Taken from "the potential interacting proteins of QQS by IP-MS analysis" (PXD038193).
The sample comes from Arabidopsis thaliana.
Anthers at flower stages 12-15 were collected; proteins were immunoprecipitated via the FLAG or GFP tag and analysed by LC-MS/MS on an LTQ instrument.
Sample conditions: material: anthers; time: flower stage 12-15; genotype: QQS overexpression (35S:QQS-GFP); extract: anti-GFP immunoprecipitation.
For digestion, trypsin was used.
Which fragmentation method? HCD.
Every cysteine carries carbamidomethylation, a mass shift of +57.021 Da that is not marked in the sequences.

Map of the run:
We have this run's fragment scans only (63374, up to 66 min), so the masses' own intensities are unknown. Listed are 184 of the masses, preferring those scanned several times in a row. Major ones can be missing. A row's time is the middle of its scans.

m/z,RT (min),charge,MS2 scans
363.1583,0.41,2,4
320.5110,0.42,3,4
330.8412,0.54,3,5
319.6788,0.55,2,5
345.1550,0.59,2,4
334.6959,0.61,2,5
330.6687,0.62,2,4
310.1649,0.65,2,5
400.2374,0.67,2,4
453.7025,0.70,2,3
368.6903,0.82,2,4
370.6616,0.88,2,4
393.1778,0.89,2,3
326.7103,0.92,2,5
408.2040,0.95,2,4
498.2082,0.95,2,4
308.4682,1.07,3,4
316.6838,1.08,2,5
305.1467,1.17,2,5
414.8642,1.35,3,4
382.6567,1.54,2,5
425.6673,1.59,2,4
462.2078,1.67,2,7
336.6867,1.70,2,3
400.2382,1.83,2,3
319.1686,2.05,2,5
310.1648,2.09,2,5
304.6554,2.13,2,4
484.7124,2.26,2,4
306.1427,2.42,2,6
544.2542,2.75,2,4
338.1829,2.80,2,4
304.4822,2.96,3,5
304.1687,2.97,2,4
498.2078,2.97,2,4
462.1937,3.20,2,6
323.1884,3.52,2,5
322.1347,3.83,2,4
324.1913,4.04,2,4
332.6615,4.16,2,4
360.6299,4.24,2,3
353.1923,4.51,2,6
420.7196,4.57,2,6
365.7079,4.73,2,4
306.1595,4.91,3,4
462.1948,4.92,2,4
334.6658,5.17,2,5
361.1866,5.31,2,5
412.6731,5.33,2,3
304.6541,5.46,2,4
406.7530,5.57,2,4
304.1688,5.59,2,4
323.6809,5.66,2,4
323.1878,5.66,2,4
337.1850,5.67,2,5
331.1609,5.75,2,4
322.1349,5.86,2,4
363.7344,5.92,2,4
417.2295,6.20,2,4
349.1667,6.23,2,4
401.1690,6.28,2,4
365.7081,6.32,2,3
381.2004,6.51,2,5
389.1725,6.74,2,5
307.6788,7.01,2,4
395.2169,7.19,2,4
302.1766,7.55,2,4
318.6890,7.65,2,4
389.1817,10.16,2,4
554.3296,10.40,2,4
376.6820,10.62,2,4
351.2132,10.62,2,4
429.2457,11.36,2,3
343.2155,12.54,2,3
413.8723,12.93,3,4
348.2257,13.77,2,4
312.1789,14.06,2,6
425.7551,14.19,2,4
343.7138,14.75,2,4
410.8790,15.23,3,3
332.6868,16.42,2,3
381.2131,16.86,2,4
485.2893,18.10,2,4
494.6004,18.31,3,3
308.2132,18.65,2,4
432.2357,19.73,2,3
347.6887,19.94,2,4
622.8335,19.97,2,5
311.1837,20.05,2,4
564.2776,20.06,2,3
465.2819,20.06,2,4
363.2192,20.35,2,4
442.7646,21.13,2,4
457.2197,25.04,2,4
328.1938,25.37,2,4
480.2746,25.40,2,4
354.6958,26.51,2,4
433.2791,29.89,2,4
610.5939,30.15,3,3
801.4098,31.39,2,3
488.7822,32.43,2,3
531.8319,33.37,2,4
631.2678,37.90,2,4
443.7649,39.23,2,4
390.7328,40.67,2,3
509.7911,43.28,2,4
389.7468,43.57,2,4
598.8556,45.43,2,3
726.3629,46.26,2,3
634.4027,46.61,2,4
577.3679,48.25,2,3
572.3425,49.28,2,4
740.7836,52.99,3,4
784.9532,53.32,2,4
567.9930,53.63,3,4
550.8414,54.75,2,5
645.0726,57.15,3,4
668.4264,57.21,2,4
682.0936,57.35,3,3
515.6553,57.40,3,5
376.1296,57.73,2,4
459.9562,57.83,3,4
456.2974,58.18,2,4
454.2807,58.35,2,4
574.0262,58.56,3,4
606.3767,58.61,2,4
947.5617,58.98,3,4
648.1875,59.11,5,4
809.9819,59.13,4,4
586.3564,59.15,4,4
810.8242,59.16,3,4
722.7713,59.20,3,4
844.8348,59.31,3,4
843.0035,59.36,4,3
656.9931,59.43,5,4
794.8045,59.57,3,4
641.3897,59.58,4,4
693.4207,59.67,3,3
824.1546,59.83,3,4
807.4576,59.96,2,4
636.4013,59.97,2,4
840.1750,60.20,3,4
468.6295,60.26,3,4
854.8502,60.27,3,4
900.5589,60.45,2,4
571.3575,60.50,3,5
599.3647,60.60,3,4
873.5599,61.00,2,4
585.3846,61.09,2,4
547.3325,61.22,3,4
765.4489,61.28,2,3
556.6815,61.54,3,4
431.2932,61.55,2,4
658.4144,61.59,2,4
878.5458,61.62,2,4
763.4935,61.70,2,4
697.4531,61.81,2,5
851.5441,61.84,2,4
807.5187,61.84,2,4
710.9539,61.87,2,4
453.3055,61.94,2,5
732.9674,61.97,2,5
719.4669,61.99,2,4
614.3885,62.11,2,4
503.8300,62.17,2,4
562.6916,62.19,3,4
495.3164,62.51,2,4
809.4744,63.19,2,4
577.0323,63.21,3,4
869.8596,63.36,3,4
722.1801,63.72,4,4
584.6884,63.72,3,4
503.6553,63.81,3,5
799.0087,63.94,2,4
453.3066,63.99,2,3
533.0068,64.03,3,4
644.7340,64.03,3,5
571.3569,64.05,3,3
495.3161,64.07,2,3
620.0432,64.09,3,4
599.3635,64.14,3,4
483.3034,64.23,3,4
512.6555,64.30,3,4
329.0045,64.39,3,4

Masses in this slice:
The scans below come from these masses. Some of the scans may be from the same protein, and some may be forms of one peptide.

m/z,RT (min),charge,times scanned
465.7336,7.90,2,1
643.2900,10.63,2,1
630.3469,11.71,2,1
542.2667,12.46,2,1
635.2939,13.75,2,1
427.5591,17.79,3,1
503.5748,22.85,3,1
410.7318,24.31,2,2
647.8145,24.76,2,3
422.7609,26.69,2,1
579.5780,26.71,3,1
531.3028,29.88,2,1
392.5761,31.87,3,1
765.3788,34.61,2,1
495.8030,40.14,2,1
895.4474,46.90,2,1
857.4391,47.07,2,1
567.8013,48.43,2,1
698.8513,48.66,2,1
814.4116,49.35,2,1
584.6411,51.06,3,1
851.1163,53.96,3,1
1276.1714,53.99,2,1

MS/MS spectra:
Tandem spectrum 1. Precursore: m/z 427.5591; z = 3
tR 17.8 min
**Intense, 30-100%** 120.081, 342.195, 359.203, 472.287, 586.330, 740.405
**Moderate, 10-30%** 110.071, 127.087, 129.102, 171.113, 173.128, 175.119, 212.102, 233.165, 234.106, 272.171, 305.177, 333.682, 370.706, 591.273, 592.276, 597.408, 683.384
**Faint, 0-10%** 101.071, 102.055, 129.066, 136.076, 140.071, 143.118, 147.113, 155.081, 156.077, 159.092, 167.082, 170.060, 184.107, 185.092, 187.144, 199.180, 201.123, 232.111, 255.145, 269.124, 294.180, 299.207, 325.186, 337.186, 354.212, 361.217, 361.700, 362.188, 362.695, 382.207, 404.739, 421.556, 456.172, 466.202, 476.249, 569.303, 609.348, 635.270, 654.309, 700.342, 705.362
Fragment ions: 175.119 [y(1) +R], 272.171 [y(2) +P], 359.203 [y(3) +S], 472.287 [y(4) +L], 609.348 [y(5) +H], 305.177 [y(5)^2], 255.145 [y(2)-NH3], 212.102 [b(2)-H2O], 456.172 [b(4)-H2O], 654.309 [b(6)-H2O], 101.071 [a(1)], 421.556 [prec-H2O^3], 102.055 [E immonium], 110.071 [H immonium]
Proposed sequence: QTEDVVHLSPR
Confidence in the match: 99%

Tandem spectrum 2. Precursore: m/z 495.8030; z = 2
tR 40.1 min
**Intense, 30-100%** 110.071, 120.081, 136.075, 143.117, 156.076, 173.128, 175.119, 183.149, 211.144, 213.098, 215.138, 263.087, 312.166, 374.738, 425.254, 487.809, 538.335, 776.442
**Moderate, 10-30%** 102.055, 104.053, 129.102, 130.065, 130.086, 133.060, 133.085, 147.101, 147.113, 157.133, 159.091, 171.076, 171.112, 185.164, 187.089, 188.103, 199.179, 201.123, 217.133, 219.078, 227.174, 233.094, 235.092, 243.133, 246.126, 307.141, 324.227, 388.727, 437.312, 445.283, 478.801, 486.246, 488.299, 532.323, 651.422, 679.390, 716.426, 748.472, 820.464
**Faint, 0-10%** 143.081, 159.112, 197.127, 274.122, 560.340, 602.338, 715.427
Fragment ions: 156.076 [y(1) +H], 213.098 [y(2) +G], 312.166 [y(3) +V], 425.254 [y(4) +I], 538.335 [y(5) +I], 651.422 [y(6) +I], 748.472 [y(7) +P], 374.738 [y(7)^2], 243.133 [b(2) +LE], 215.138 [a(2)], 324.227 [PII internal], 437.312 [PIII internal], 102.055 [E immonium], 110.071 [H immonium]
Proposed sequence: LEPIIIVGH
Confidence in the match: 99%

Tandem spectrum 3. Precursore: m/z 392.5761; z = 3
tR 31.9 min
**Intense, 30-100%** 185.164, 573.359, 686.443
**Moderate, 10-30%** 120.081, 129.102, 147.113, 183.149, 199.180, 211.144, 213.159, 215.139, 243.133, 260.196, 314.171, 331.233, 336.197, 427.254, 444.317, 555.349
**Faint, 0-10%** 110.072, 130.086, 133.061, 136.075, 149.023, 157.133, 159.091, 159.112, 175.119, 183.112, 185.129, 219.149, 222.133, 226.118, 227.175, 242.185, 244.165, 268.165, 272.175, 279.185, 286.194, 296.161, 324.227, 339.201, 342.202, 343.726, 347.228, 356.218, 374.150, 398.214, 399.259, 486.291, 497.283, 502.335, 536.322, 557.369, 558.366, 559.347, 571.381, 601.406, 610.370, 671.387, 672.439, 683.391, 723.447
Against scan 2, this peptide measures about 185.12 Da heavier. Recurring here: that scan's b(2). Moved by the same mass: that scan's y(2) to 398.214 (y(4) here), y(3) to 497.283 (y(5) here), y(4) to 610.370 (y(6) here), y(5) to 723.447 (y(7) here).
Fragment ions: 147.113 [y(1) +K], 398.214 [y(4) +GHG], 497.283 [y(5) +V], 610.370 [y(6) +I], 723.447 [y(7) +I], 243.133 [b(2) +LE], 129.102 [y(1)-H2O], 130.086 [y(1)-NH3], 215.139 [a(2)], 110.072 [H immonium]
Proposed sequence: LEPIIIVGHGK
Confidence in the match: 90%

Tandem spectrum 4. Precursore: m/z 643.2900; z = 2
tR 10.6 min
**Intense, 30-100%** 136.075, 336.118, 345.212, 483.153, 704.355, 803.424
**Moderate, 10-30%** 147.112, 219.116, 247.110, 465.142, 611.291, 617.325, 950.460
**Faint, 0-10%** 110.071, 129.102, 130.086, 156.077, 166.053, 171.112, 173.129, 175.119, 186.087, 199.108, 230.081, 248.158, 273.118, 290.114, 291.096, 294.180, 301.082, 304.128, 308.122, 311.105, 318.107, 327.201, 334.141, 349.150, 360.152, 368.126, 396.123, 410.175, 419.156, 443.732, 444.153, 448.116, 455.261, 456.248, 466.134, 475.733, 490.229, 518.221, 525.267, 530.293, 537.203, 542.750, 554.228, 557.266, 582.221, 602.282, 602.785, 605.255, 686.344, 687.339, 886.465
Fragment ions: 147.112 [y(1) +K], 248.158 [y(2) +T], 345.212 [y(3) +P], 530.293 [y(5) +GQ], 617.325 [y(6) +S], 704.355 [y(7) +S], 803.424 [y(8) +V], 950.460 [y(9) +M(ox)], 475.733 [y(9)^2], 557.266 [y(10)^2 +Y], 336.118 [b(3) +DGY], 483.153 [b(4) +M(ox)], 582.221 [b(5) +V], 129.102 [y(1)-H2O], 130.086 [y(1)-NH3], 327.201 [y(3)-H2O], 455.261 [y(4)-H2O], 456.248 [y(4)-NH3], 686.344 [y(7)-H2O], 886.465 [y(9)-CH4SO], 443.732 [y(9)-CH4SO^2], 525.267 [y(10)-CH4SO^2], 318.107 [b(3)-H2O], 419.156 [b(4)-CH4SO], 465.142 [b(4)-H2O], 518.221 [b(5)-CH4SO], 605.255 [b(6)-CH4SO], 308.122 [a(3)], 554.228 [a(5)], 611.291 [prec-CH4SO^2], 171.112 [PT-CO internal], 186.087 [GQ internal], 199.108 [PT internal], 219.116 [M(ox)V-CO internal], 247.110 [M(ox)V internal], 273.118 [SGQ internal], 311.105 [YM(ox) internal], 334.141 [M(ox)VS internal], 360.152 [SSGQ internal], 368.126 [GYM(ox) internal], 410.175 [YM(ox)V internal], 136.075 [Y immonium]
Proposed sequence: DGYM(ox)VSSGQPTK
Confidence in the match: 99%

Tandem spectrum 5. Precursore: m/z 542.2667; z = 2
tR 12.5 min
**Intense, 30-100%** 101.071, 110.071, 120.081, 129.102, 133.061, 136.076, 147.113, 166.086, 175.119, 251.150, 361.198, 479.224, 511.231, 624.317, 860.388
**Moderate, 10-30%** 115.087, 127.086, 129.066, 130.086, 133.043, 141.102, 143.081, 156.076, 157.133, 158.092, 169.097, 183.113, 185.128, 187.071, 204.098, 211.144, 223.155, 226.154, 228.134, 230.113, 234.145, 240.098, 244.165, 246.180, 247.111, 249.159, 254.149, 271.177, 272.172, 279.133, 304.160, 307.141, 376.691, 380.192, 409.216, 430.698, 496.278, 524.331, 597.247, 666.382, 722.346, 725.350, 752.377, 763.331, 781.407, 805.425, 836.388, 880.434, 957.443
Fragment ions: 133.061 [y(1) +N], 204.098 [y(2) +A], 251.150 [b(2) +IH], 380.192 [b(3) +E], 511.231 [b(4) +M], 624.317 [b(5) +I], 752.377 [b(6) +Q], 376.691 [b(6)^2], 880.434 [b(7) +Q], 187.071 [y(2)-NH3], 223.155 [a(2)], 101.071 [Q immonium], 110.071 [H immonium]
Proposed sequence: IHEMIQQAN
Confidence in the match: 99%

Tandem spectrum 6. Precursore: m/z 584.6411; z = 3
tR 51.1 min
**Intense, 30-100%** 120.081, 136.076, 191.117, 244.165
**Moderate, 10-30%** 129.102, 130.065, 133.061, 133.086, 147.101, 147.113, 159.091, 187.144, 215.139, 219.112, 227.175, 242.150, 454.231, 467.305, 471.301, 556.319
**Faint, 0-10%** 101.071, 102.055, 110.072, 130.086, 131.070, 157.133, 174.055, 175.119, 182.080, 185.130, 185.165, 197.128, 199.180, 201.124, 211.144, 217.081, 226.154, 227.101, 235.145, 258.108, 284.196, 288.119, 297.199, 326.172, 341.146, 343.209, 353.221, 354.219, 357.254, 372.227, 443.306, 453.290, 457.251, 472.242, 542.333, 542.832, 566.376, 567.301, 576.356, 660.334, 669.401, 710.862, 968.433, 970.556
Fragment ions: 147.113 [y(1) +K], 244.165 [y(2) +P], 567.301 [y(9)^2], 660.334 [y(11)^2 +DA], 710.862 [y(12)^2 +T], 219.112 [b(2) +FA], 129.102 [y(1)-H2O], 130.086 [y(1)-NH3], 226.154 [y(2)-H2O], 191.117 [a(2)], 157.133 [AL-CO internal], 185.130 [AL internal], 187.144 [LT-CO internal], 197.128 [LT-H2O internal], 199.180 [IL-CO internal], 211.144 [LP internal], 215.139 [LT internal], 217.081 [TD internal], 227.175 [IL internal], 288.119 [TDA internal], 102.055 [E immonium], 110.072 [H immonium], 120.081 [F immonium], 136.076 [Y immonium]
Proposed sequence: FALTDAYESHFILPK
Confidence in the match: 99%

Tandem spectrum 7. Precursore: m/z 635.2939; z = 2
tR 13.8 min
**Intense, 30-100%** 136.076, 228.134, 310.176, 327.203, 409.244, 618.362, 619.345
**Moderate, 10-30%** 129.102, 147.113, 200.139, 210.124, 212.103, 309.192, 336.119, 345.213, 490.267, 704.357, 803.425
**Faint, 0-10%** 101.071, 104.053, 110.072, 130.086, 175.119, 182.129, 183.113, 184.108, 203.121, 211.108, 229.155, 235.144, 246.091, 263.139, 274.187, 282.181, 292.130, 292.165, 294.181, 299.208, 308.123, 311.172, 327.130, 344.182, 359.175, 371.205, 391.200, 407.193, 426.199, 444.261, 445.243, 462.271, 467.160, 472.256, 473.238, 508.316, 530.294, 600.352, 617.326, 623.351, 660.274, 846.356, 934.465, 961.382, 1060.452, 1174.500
Relative to scan 4, this peptide measures about 15.99 Da lighter. Recurring here: that scan's b(3), y(1), y(3), y(5), y(6), y(7) and y(8). Moved by the same mass: that scan's b(4) to 467.160, y(9) to 934.465.
Fragment ions: 147.113 [y(1) +K], 345.213 [y(3) +PT], 530.294 [y(5) +GQ], 617.326 [y(6) +S], 704.357 [y(7) +S], 803.425 [y(8) +V], 934.465 [y(9) +M], 336.119 [b(3) +DGY], 467.160 [b(4) +M], 129.102 [y(1)-H2O], 130.086 [y(1)-NH3], 327.203 [y(3)-H2O], 308.123 [a(3)], 101.071 [Q immonium], 104.053 [M immonium], 136.076 [Y immonium]
Proposed sequence: DGYMVSSGQPTK
Confidence in the match: 99%

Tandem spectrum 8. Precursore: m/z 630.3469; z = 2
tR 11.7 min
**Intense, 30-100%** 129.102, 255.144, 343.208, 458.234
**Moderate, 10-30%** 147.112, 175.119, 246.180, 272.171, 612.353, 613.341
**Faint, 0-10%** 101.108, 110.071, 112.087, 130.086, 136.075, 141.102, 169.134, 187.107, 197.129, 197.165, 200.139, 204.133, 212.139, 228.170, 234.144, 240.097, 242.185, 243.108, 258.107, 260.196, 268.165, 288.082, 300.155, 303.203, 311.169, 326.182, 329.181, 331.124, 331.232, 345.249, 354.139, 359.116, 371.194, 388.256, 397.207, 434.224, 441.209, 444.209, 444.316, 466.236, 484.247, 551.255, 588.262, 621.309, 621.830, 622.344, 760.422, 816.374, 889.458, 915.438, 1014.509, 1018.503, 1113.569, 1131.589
Fragment ions: 147.112 [y(1) +K], 246.180 [y(2) +V], 345.249 [y(3) +V], 444.316 [y(4) +V], 760.422 [y(7) +NSD], 889.458 [y(8) +E], 1018.503 [y(9) +E], 1131.589 [y(10) +L], 242.185 [b(2) +KL], 816.374 [b(7)], 915.438 [b(8) +V], 1014.509 [b(9) +V], 1113.569 [b(10) +V], 129.102 [y(1)-H2O], 130.086 [y(1)-NH3], 228.170 [y(2)-H2O], 101.108 [a(1)], 621.830 [prec-NH3^2]
Proposed sequence: KLEENSDVVVK
Confidence in the match: 99%

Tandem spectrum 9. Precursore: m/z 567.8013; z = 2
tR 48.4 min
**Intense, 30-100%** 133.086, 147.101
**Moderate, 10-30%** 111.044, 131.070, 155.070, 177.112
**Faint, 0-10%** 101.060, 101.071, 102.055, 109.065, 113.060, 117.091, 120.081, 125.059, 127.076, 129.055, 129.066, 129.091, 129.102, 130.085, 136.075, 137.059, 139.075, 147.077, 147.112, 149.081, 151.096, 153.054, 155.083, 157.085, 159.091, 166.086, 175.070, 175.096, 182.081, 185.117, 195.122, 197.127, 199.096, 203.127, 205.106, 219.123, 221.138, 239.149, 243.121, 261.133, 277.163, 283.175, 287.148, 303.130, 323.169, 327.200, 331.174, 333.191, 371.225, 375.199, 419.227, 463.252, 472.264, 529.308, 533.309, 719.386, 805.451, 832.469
Fragment ions: 147.112 [y(1) +K], 333.191 [y(2) +W], 533.309 [y(4) +SI], 719.386 [y(5) +W], 832.469 [y(6) +L], 175.070 [b(2) +SS], 303.130 [b(3) +Q], 129.102 [y(1)-H2O], 130.085 [y(1)-NH3], 147.077 [a(2)], 101.071 [Q immonium], 159.091 [W immonium]
Proposed sequence: SSQLWSIWK
Confidence in the match: 90%

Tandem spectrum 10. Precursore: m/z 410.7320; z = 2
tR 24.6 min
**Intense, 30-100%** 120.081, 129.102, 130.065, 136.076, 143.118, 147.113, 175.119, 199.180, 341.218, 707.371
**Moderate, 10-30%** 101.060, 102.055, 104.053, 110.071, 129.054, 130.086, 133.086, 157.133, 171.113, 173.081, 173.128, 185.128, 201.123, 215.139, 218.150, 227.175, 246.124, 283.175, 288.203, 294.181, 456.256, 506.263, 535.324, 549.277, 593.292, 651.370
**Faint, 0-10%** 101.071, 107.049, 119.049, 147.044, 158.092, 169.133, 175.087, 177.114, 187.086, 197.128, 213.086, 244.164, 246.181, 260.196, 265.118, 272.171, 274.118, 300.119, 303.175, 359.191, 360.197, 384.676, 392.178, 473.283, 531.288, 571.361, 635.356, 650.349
Fragment ions: 147.113 [y(1) +K], 218.150 [y(2) +A], 535.324 [y(5) +FGL], 650.349 [y(6) +D], 707.371 [y(7) +G], 171.113 [b(2) +LG], 129.102 [y(1)-H2O], 130.086 [y(1)-NH3], 201.123 [y(2)-NH3], 143.118 [a(2)], 120.081 [F immonium]
Proposed sequence: LGDFGLAK
Confidence in the match: 75%
Close rivals: IGDFGLAK (5%)
The I/L forms fit the peaks equally well.

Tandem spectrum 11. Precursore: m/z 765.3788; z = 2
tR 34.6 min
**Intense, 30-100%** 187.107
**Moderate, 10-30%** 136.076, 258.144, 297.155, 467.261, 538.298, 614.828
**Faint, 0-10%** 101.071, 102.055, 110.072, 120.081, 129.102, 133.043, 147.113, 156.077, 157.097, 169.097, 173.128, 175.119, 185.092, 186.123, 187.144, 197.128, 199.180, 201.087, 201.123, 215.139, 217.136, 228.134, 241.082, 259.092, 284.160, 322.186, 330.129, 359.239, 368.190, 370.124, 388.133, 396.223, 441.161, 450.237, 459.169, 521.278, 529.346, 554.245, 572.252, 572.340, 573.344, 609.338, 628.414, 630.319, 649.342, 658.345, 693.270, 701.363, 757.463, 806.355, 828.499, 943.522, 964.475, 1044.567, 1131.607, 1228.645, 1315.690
Fragment ions: 187.107 [y(2) +PA], 258.144 [y(3) +A], 259.092 [b(2) +EE], 388.133 [b(3) +E], 459.169 [b(4) +A], 572.252 [b(5) +I], 806.355 [b(7) +YA], 169.097 [y(2)-H2O], 241.082 [b(2)-H2O], 370.124 [b(3)-H2O], 441.161 [b(4)-H2O], 554.245 [b(5)-H2O], 102.055 [a(1)], 201.087 [EA internal], 228.134 [QV internal], 297.155 [PAQ internal], 330.129 [EEA internal], 368.190 [APAQ internal], 396.223 [PAQV internal], 467.261 [PAQVA internal], 538.298 [PAQVAA internal], 101.071 [Q immonium], 136.076 [Y immonium]
Proposed sequence: EEEAIYAPAQVAAPA
Confidence in the match: 99%

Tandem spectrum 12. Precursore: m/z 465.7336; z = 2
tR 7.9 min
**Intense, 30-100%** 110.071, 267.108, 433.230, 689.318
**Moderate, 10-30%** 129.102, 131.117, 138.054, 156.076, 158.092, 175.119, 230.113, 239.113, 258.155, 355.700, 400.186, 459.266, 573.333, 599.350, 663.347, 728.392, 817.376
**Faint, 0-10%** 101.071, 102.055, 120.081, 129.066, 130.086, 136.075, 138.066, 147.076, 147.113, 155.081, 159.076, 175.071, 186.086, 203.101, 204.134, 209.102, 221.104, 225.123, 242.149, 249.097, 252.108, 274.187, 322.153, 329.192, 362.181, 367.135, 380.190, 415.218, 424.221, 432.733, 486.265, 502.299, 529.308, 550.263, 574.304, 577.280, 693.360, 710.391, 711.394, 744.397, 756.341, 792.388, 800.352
Fragment ions: 175.119 [y(1) +R], 274.187 [y(2) +V], 459.266 [y(4) +GQ], 689.318 [y(6) +DD], 817.376 [y(7) +Q], 242.149 [b(2) +IQ], 158.092 [y(1)-NH3], 800.352 [y(7)-NH3], 400.186 [y(7)-H2O^2], 225.123 [b(2)-NH3], 101.071 [Q immonium]
Proposed sequence: IQDDGQVR
Confidence in the match: 95%

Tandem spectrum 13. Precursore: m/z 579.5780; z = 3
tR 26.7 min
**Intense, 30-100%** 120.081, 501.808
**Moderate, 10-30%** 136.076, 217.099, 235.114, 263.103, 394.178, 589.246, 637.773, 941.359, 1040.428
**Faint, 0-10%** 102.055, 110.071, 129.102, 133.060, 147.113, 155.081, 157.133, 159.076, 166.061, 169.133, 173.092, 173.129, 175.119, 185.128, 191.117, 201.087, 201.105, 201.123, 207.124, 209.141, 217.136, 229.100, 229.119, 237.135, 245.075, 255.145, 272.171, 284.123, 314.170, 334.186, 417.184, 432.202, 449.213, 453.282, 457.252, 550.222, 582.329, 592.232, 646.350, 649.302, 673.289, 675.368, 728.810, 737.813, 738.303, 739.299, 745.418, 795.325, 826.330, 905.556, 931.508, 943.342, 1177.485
Fragment ions: 175.119 [y(1) +R], 272.171 [y(2) +P], 432.202 [y(3) +C], 592.232 [y(4) +C], 739.299 [y(5) +F], 826.330 [y(6) +S], 941.359 [y(7) +D], 1040.428 [y(8) +V], 1177.485 [y(9) +H], 589.246 [y(9)^2], 637.773 [y(10)^2 +P], 673.289 [y(11)^2 +A], 737.813 [y(12)^2 +E], 795.325 [y(13)^2 +D], 263.103 [b(2) +FD], 255.145 [y(2)-NH3], 728.810 [y(12)-H2O^2], 173.092 [EA-CO internal], 201.087 [EA internal], 209.141 [HV-CO internal], 237.135 [HV internal], 245.075 [DE internal], 334.186 [PHV internal], 449.213 [PHVD internal], 102.055 [E immonium], 110.071 [H immonium], 120.081 [F immonium]
Proposed sequence: FDEAPHVDSFCCPR
Confidence in the match: 99%

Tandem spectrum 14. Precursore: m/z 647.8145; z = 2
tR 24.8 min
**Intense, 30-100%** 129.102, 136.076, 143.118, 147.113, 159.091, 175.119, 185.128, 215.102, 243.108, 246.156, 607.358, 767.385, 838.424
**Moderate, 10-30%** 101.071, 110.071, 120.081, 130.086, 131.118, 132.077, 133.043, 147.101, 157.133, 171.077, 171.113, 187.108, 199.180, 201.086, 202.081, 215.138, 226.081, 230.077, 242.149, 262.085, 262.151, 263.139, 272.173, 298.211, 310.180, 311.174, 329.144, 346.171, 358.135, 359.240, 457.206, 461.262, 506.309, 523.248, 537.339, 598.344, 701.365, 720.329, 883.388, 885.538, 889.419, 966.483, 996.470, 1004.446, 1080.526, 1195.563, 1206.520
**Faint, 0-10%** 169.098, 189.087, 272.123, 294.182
Fragment ions: 175.119 [y(1) +R], 246.156 [y(2) +A], 359.240 [y(3) +L], 506.309 [y(4) +F], 607.358 [y(5) +T], 767.385 [y(6) +C], 838.424 [y(7) +A], 966.483 [y(8) +Q], 1080.526 [y(9) +N], 1195.563 [y(10) +D], 215.102 [b(2) +VD], 329.144 [b(3) +N], 457.206 [b(4) +Q], 187.108 [a(2)], 358.135 [DNQ internal], 101.071 [Q immonium], 120.081 [F immonium], 133.043 [C(cam) immonium]
Proposed sequence: VDNQACTFLAR
Confidence in the match: 99%

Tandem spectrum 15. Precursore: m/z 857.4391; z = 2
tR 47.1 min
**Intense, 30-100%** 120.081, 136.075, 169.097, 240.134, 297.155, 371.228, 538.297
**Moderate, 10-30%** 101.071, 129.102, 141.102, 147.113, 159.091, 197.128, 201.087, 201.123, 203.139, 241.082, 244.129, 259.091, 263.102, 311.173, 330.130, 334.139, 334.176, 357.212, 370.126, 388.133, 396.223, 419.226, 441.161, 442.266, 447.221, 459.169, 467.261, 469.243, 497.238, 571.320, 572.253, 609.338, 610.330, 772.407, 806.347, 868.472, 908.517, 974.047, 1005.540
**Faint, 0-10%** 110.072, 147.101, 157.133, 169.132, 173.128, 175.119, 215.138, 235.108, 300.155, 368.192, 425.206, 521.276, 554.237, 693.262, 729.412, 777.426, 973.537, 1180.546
Against scan 11, the neutral mass is about 184.12 Da heavier. The peaks in common include that scan's b(2), b(3), b(4), b(5) and b(7). Moved by the same mass: scan 11's y(2) to 371.228 (y(4) here), y(3) to 442.266 (y(5) here).
Fragment ions: 203.139 [y(2) +AL], 371.228 [y(4) +PA], 442.266 [y(5) +A], 908.517 [y(10)], 259.091 [b(2) +EE], 388.133 [b(3) +E], 459.169 [b(4) +A], 572.253 [b(5) +I], 806.347 [b(7) +YA], 241.082 [b(2)-H2O], 370.126 [b(3)-H2O], 441.161 [b(4)-H2O], 554.237 [b(5)-H2O], 240.134 [APA internal], 297.155 [PAQ internal], 330.130 [EEA internal], 368.192 [APAQ internal], 396.223 [PAQV internal], 419.226 [AIYA internal], 467.261 [PAQVA internal], 538.297 [PAQVAA internal], 101.071 [Q immonium], 136.075 [Y immonium]
Proposed sequence: EEEAIYAPAQVAAPAAL
Confidence in the match: 99%

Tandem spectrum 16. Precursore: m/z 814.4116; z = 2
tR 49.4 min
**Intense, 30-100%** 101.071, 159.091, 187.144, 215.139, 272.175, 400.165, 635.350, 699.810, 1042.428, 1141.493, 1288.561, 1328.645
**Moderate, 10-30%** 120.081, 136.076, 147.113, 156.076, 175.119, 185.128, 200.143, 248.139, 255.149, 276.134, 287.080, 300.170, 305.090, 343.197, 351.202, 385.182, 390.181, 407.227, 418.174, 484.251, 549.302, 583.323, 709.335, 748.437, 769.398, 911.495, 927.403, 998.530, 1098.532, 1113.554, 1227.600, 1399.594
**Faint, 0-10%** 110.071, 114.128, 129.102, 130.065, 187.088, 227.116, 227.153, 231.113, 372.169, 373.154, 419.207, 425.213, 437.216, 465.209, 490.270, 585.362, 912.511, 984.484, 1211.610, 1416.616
Fragment ions: 175.119 [y(1) +R], 425.213 [y(3) +SY], 635.350 [y(5) +PL], 748.437 [y(6) +L], 911.495 [y(7) +Y], 998.530 [y(8) +S], 1113.554 [y(9) +D], 1227.600 [y(10) +N], 1328.645 [y(11) +T], 300.170 [b(2) +WI], 272.175 [a(2)], 136.076 [Y immonium], 159.091 [W immonium]
Proposed sequence: WITNDSYLPLSYR
Confidence in the match: 99%

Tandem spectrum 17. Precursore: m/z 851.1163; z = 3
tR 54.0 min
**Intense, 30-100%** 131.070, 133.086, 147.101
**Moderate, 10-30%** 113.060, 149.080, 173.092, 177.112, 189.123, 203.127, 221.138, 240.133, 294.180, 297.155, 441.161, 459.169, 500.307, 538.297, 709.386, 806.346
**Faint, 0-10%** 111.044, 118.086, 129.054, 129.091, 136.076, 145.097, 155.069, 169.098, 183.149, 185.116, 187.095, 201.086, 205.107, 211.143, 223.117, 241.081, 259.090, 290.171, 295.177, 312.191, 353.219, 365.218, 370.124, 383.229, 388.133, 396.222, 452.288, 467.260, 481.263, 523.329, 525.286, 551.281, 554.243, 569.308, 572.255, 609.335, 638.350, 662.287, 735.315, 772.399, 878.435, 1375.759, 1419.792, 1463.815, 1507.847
Relative to scan 15, the neutral mass is about 837.46 Da heavier. The peaks in common include scan 15's b(2), b(3), b(4), b(5) and b(7).
Fragment ions: 118.086 [y(1) +V], 189.123 [y(2) +A], 290.171 [y(3) +T], 500.307 [y(5) +PL], 259.090 [b(2) +EE], 388.133 [b(3) +E], 459.169 [b(4) +A], 572.255 [b(5) +I], 735.315 [b(6) +Y], 806.346 [b(7) +A], 241.081 [b(2)-H2O], 370.124 [b(3)-H2O], 441.161 [b(4)-H2O], 554.243 [b(5)-H2O], 136.076 [Y immonium]
Proposed sequence: EEEAIYAPAQVAAPAALVADAPLTAV
Confidence in the match: 90%

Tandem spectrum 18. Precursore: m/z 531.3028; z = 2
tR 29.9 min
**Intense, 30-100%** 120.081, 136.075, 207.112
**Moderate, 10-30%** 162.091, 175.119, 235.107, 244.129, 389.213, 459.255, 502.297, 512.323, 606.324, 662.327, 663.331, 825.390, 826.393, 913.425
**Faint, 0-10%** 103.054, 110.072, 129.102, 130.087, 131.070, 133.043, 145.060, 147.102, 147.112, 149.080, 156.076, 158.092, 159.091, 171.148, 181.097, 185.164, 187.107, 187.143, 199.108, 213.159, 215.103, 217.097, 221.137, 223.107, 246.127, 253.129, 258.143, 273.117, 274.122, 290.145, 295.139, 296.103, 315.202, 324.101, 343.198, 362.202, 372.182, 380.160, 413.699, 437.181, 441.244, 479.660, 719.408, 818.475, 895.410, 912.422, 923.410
Fragment ions: 147.112 [y(1) +K], 362.202 [y(3) +SQ], 459.255 [y(4) +P], 606.324 [y(5) +F], 719.408 [y(6) +L], 818.475 [y(7) +V], 145.060 [b(2) +SG], 244.129 [b(3) +V], 343.198 [b(4) +V], 129.102 [y(1)-H2O], 130.087 [y(1)-NH3], 258.143 [y(2)-NH3], 441.244 [y(4)-H2O], 315.202 [a(4)], 120.081 [F immonium]
Proposed sequence: SGVVLFPSQK
Confidence in the match: 99%

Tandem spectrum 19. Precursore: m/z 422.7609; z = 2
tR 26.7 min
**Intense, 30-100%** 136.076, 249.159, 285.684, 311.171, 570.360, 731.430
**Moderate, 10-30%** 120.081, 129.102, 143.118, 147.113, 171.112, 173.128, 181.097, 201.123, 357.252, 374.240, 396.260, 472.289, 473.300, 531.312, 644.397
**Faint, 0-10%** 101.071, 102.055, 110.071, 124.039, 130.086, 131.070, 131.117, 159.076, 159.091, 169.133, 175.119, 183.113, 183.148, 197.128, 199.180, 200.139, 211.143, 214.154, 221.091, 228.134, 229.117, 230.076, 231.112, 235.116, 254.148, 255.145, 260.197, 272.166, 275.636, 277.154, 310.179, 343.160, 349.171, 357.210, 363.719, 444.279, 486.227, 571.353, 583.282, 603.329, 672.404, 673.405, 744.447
Fragment ions: 147.113 [y(1) +K], 260.197 [y(2) +L], 357.252 [y(3) +P], 444.279 [y(4) +S], 531.312 [y(5) +S], 644.397 [y(6) +I], 731.430 [y(7) +S], 201.123 [b(2) +IS], 129.102 [y(1)-H2O], 130.086 [y(1)-NH3], 357.210 [y(7)-H2O^2], 183.113 [b(2)-H2O], 173.128 [a(2)]
Proposed sequence: ISISSPLK
Confidence in the match: 99%

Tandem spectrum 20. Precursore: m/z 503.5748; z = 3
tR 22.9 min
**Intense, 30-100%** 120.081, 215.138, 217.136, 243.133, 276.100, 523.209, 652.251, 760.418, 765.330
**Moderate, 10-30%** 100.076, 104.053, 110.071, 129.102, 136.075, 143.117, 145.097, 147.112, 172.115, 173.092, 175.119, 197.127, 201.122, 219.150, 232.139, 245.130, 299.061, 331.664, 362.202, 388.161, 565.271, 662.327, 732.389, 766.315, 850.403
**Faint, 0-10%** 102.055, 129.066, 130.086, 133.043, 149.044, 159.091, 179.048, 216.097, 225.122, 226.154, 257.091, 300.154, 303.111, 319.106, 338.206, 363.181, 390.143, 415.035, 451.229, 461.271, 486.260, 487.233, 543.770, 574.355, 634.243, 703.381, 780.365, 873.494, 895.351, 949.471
Fragment ions: 175.119 [y(1) +R], 451.229 [y(3) +FE], 565.271 [y(4) +N], 662.327 [y(5) +P], 331.664 [y(5)^2], 850.403 [y(7) +ST], 949.471 [y(8) +V], 543.770 [y(9)^2 +H], 173.092 [b(2) +AT], 145.097 [a(2)], 102.055 [E immonium], 110.071 [H immonium], 120.081 [F immonium], 136.075 [Y immonium]
Proposed sequence: ATSYHVSTPNFER
Confidence in the match: 99%

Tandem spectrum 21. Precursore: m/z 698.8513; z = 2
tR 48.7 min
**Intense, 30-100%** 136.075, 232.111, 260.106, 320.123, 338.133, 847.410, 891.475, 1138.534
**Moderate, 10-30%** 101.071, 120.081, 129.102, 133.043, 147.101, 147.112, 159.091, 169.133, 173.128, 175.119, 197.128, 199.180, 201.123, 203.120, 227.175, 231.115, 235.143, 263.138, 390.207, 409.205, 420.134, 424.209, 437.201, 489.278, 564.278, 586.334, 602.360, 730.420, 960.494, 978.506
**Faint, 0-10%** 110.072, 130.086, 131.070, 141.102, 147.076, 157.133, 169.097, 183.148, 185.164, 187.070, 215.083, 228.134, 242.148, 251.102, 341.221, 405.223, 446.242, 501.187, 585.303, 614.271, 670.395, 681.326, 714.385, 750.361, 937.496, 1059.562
Fragment ions: 147.112 [y(1) +K], 564.278 [y(5)], 750.361 [y(6) +W], 847.410 [y(7) +P], 424.209 [y(7)^2], 960.494 [y(8) +L], 1059.562 [y(9) +V], 338.133 [b(3) +SSY], 437.201 [b(4) +V], 129.102 [y(1)-H2O], 130.086 [y(1)-NH3], 320.123 [b(3)-H2O], 147.076 [a(2)], 409.205 [a(4)], 501.187 [PWGC internal], 614.271 [PWGCL internal], 133.043 [C(cam) immonium], 136.075 [Y immonium], 159.091 [W immonium]
Proposed sequence: SSYVLPWGCLSK
Confidence in the match: 99%

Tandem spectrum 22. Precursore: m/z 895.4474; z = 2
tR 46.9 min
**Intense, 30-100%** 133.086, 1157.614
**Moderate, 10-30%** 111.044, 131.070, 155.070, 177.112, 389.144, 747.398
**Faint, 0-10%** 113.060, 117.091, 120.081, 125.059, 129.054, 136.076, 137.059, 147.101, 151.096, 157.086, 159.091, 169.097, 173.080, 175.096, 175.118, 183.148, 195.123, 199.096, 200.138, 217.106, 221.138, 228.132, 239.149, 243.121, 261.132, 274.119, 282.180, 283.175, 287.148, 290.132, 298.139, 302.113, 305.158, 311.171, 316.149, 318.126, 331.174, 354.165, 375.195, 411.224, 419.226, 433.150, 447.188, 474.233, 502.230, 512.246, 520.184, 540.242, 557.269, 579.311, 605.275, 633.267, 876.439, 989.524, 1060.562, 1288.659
Fragment ions: 175.118 [y(1) +R], 747.398 [y(7)], 876.439 [y(8) +E], 989.524 [y(9) +I], 1060.562 [y(10) +A], 1157.614 [y(11) +P], 579.311 [y(11)^2], 1288.659 [y(12) +M], 316.149 [b(3) +ISD], 502.230 [b(4) +W], 633.267 [b(5) +M], 298.139 [b(3)-H2O], 474.233 [a(4)], 605.275 [a(5)], 282.180 [PAI internal], 389.144 [SDW internal], 411.224 [PAIE internal], 433.150 [DWM internal], 520.184 [SDWM internal], 159.091 [W immonium]
Proposed sequence: ISDWMPAIEPTSSISR
Confidence in the match: 99%

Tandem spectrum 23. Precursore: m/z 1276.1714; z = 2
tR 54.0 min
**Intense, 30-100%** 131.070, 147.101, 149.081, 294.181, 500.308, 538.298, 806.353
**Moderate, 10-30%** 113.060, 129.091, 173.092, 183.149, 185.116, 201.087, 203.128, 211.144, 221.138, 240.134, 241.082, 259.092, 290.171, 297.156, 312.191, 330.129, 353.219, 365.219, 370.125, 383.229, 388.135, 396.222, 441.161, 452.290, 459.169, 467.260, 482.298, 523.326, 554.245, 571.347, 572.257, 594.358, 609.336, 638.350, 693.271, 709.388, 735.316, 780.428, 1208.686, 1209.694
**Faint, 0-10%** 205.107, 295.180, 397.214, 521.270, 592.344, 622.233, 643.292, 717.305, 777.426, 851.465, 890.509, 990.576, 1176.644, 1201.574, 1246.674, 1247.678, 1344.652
The same neutral mass as scan 17, at another charge and at about the same time. The peaks in common include scan 17's b(2), b(3), b(4), b(5), b(6), b(7), y(3) and y(5).
Fragment ions: 290.171 [y(3) +TAV], 500.308 [y(5) +PL], 571.347 [y(6) +A], 1208.686 [y(13)], 259.092 [b(2) +EE], 388.135 [b(3) +E], 459.169 [b(4) +A], 572.257 [b(5) +I], 735.316 [b(6) +Y], 806.353 [b(7) +A], 1201.574 [b(11)], 482.298 [y(5)-H2O], 241.082 [b(2)-H2O], 370.125 [b(3)-H2O], 441.161 [b(4)-H2O], 554.245 [b(5)-H2O], 717.305 [b(6)-H2O], 240.134 [APA internal], 294.181 [PLT-H2O internal], 297.156 [PAQ internal], 312.191 [PLT internal], 330.129 [EEA internal], 353.219 [PAAL internal], 383.229 [APLT internal], 396.222 [PAQV internal], 452.290 [PAALV internal], 467.260 [PAQVA internal], 523.326 [PAALVA internal], 538.298 [PAQVAA internal], 1209.694 [y(13) iso1]
Proposed sequence: EEEAIYAPAQVAAPAALVADAPLTAV
Confidence in the match: 90%

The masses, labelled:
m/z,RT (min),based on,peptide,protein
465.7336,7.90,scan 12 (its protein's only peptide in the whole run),IQDDGQVR,TIM21 (rests on one peptide)
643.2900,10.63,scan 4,DGYM(ox)VSSGQPTK,RPS3B (or a close relative)
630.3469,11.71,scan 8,KLEENSDVVVK,Calcium-dependent lipid-binding family protein (A0A1P8AMQ1)
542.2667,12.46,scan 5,IHEMIQQAN,Calcium-dependent lipid-binding family protein (A0A1P8AMQ1)
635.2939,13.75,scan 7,DGYMVSSGQPTK,RPS3B (or a close relative)
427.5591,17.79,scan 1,QTEDVVHLSPR,Calcium-dependent lipid-binding family protein (A0A1P8AMQ1)
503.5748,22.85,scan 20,ATSYHVSTPNFER,Calcium-dependent lipid-binding family protein (A0A1P8AMQ1)
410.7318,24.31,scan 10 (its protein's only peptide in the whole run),LGDFGLAK (uncertain),"LECRK54 (or a close relative), if the peptide is right (rests on one peptide)"
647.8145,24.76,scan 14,VDNQACTFLAR,Calcium-dependent lipid-binding family protein (A0A1P8AMQ1)
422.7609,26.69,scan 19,ISISSPLK,Calcium-dependent lipid-binding family protein (A0A1P8AMQ1)
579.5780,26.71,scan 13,FDEAPHVDSFCCPR,Calcium-dependent lipid-binding family protein (A0A1P8AMQ1)
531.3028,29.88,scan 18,SGVVLFPSQK,Calcium-dependent lipid-binding family protein (A0A1P8AMQ1)
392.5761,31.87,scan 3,LEPIIIVGHGK,Calcium-dependent lipid-binding family protein (A0A1P8AMQ1)
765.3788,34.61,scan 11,EEEAIYAPAQVAAPA,RPS3B
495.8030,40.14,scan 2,LEPIIIVGH,Calcium-dependent lipid-binding family protein (A0A1P8AMQ1)
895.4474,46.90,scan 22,ISDWMPAIEPTSSISR,Calcium-dependent lipid-binding family protein (A0A1P8AMQ1)
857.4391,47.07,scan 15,EEEAIYAPAQVAAPAAL,RPS3B
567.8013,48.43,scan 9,SSQLWSIWK,Calcium-dependent lipid-binding family protein (A0A1P8AMQ1)
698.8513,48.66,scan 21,SSYVLPWGCLSK,Calcium-dependent lipid-binding family protein (A0A1P8AMQ1)
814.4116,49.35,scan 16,WITNDSYLPLSYR,Calcium-dependent lipid-binding family protein (A0A1P8AMQ1)
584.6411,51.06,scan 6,FALTDAYESHFILPK,Calcium-dependent lipid-binding family protein (A0A1P8AMQ1)
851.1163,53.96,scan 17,EEEAIYAPAQVAAPAALVADAPLTAV,RPS3B
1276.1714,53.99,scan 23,EEEAIYAPAQVAAPAALVADAPLTAV,RPS3B

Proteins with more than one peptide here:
- Scans 1, 2, 3, 5, 6, 8, 9, 13, 14, 16, 18, 19, 20, 21 and 22: 15 peptides of Calcium-dependent lipid-binding family protein (At1g48090, A0A1P8AMQ1). These scans cover residues 1801-1811, 1848-1858, 2287-2299, 2392-2405, 2427-2446, 2646-2656, 2955-2966, 3073-3080, 3194-3206, 3272-3281, 3550-3565, 3714-3722 and 4002-4016 of its 4173 residues.
- Scans 4, 7, 11, 15, 17 and 23: 4 peptides of Small ribosomal subunit protein uS3y (RPS3B, Q9M339). These scans cover residues 154-165 and 215-240 of its 249 residues. 1 of the peptides could also come from a close relative.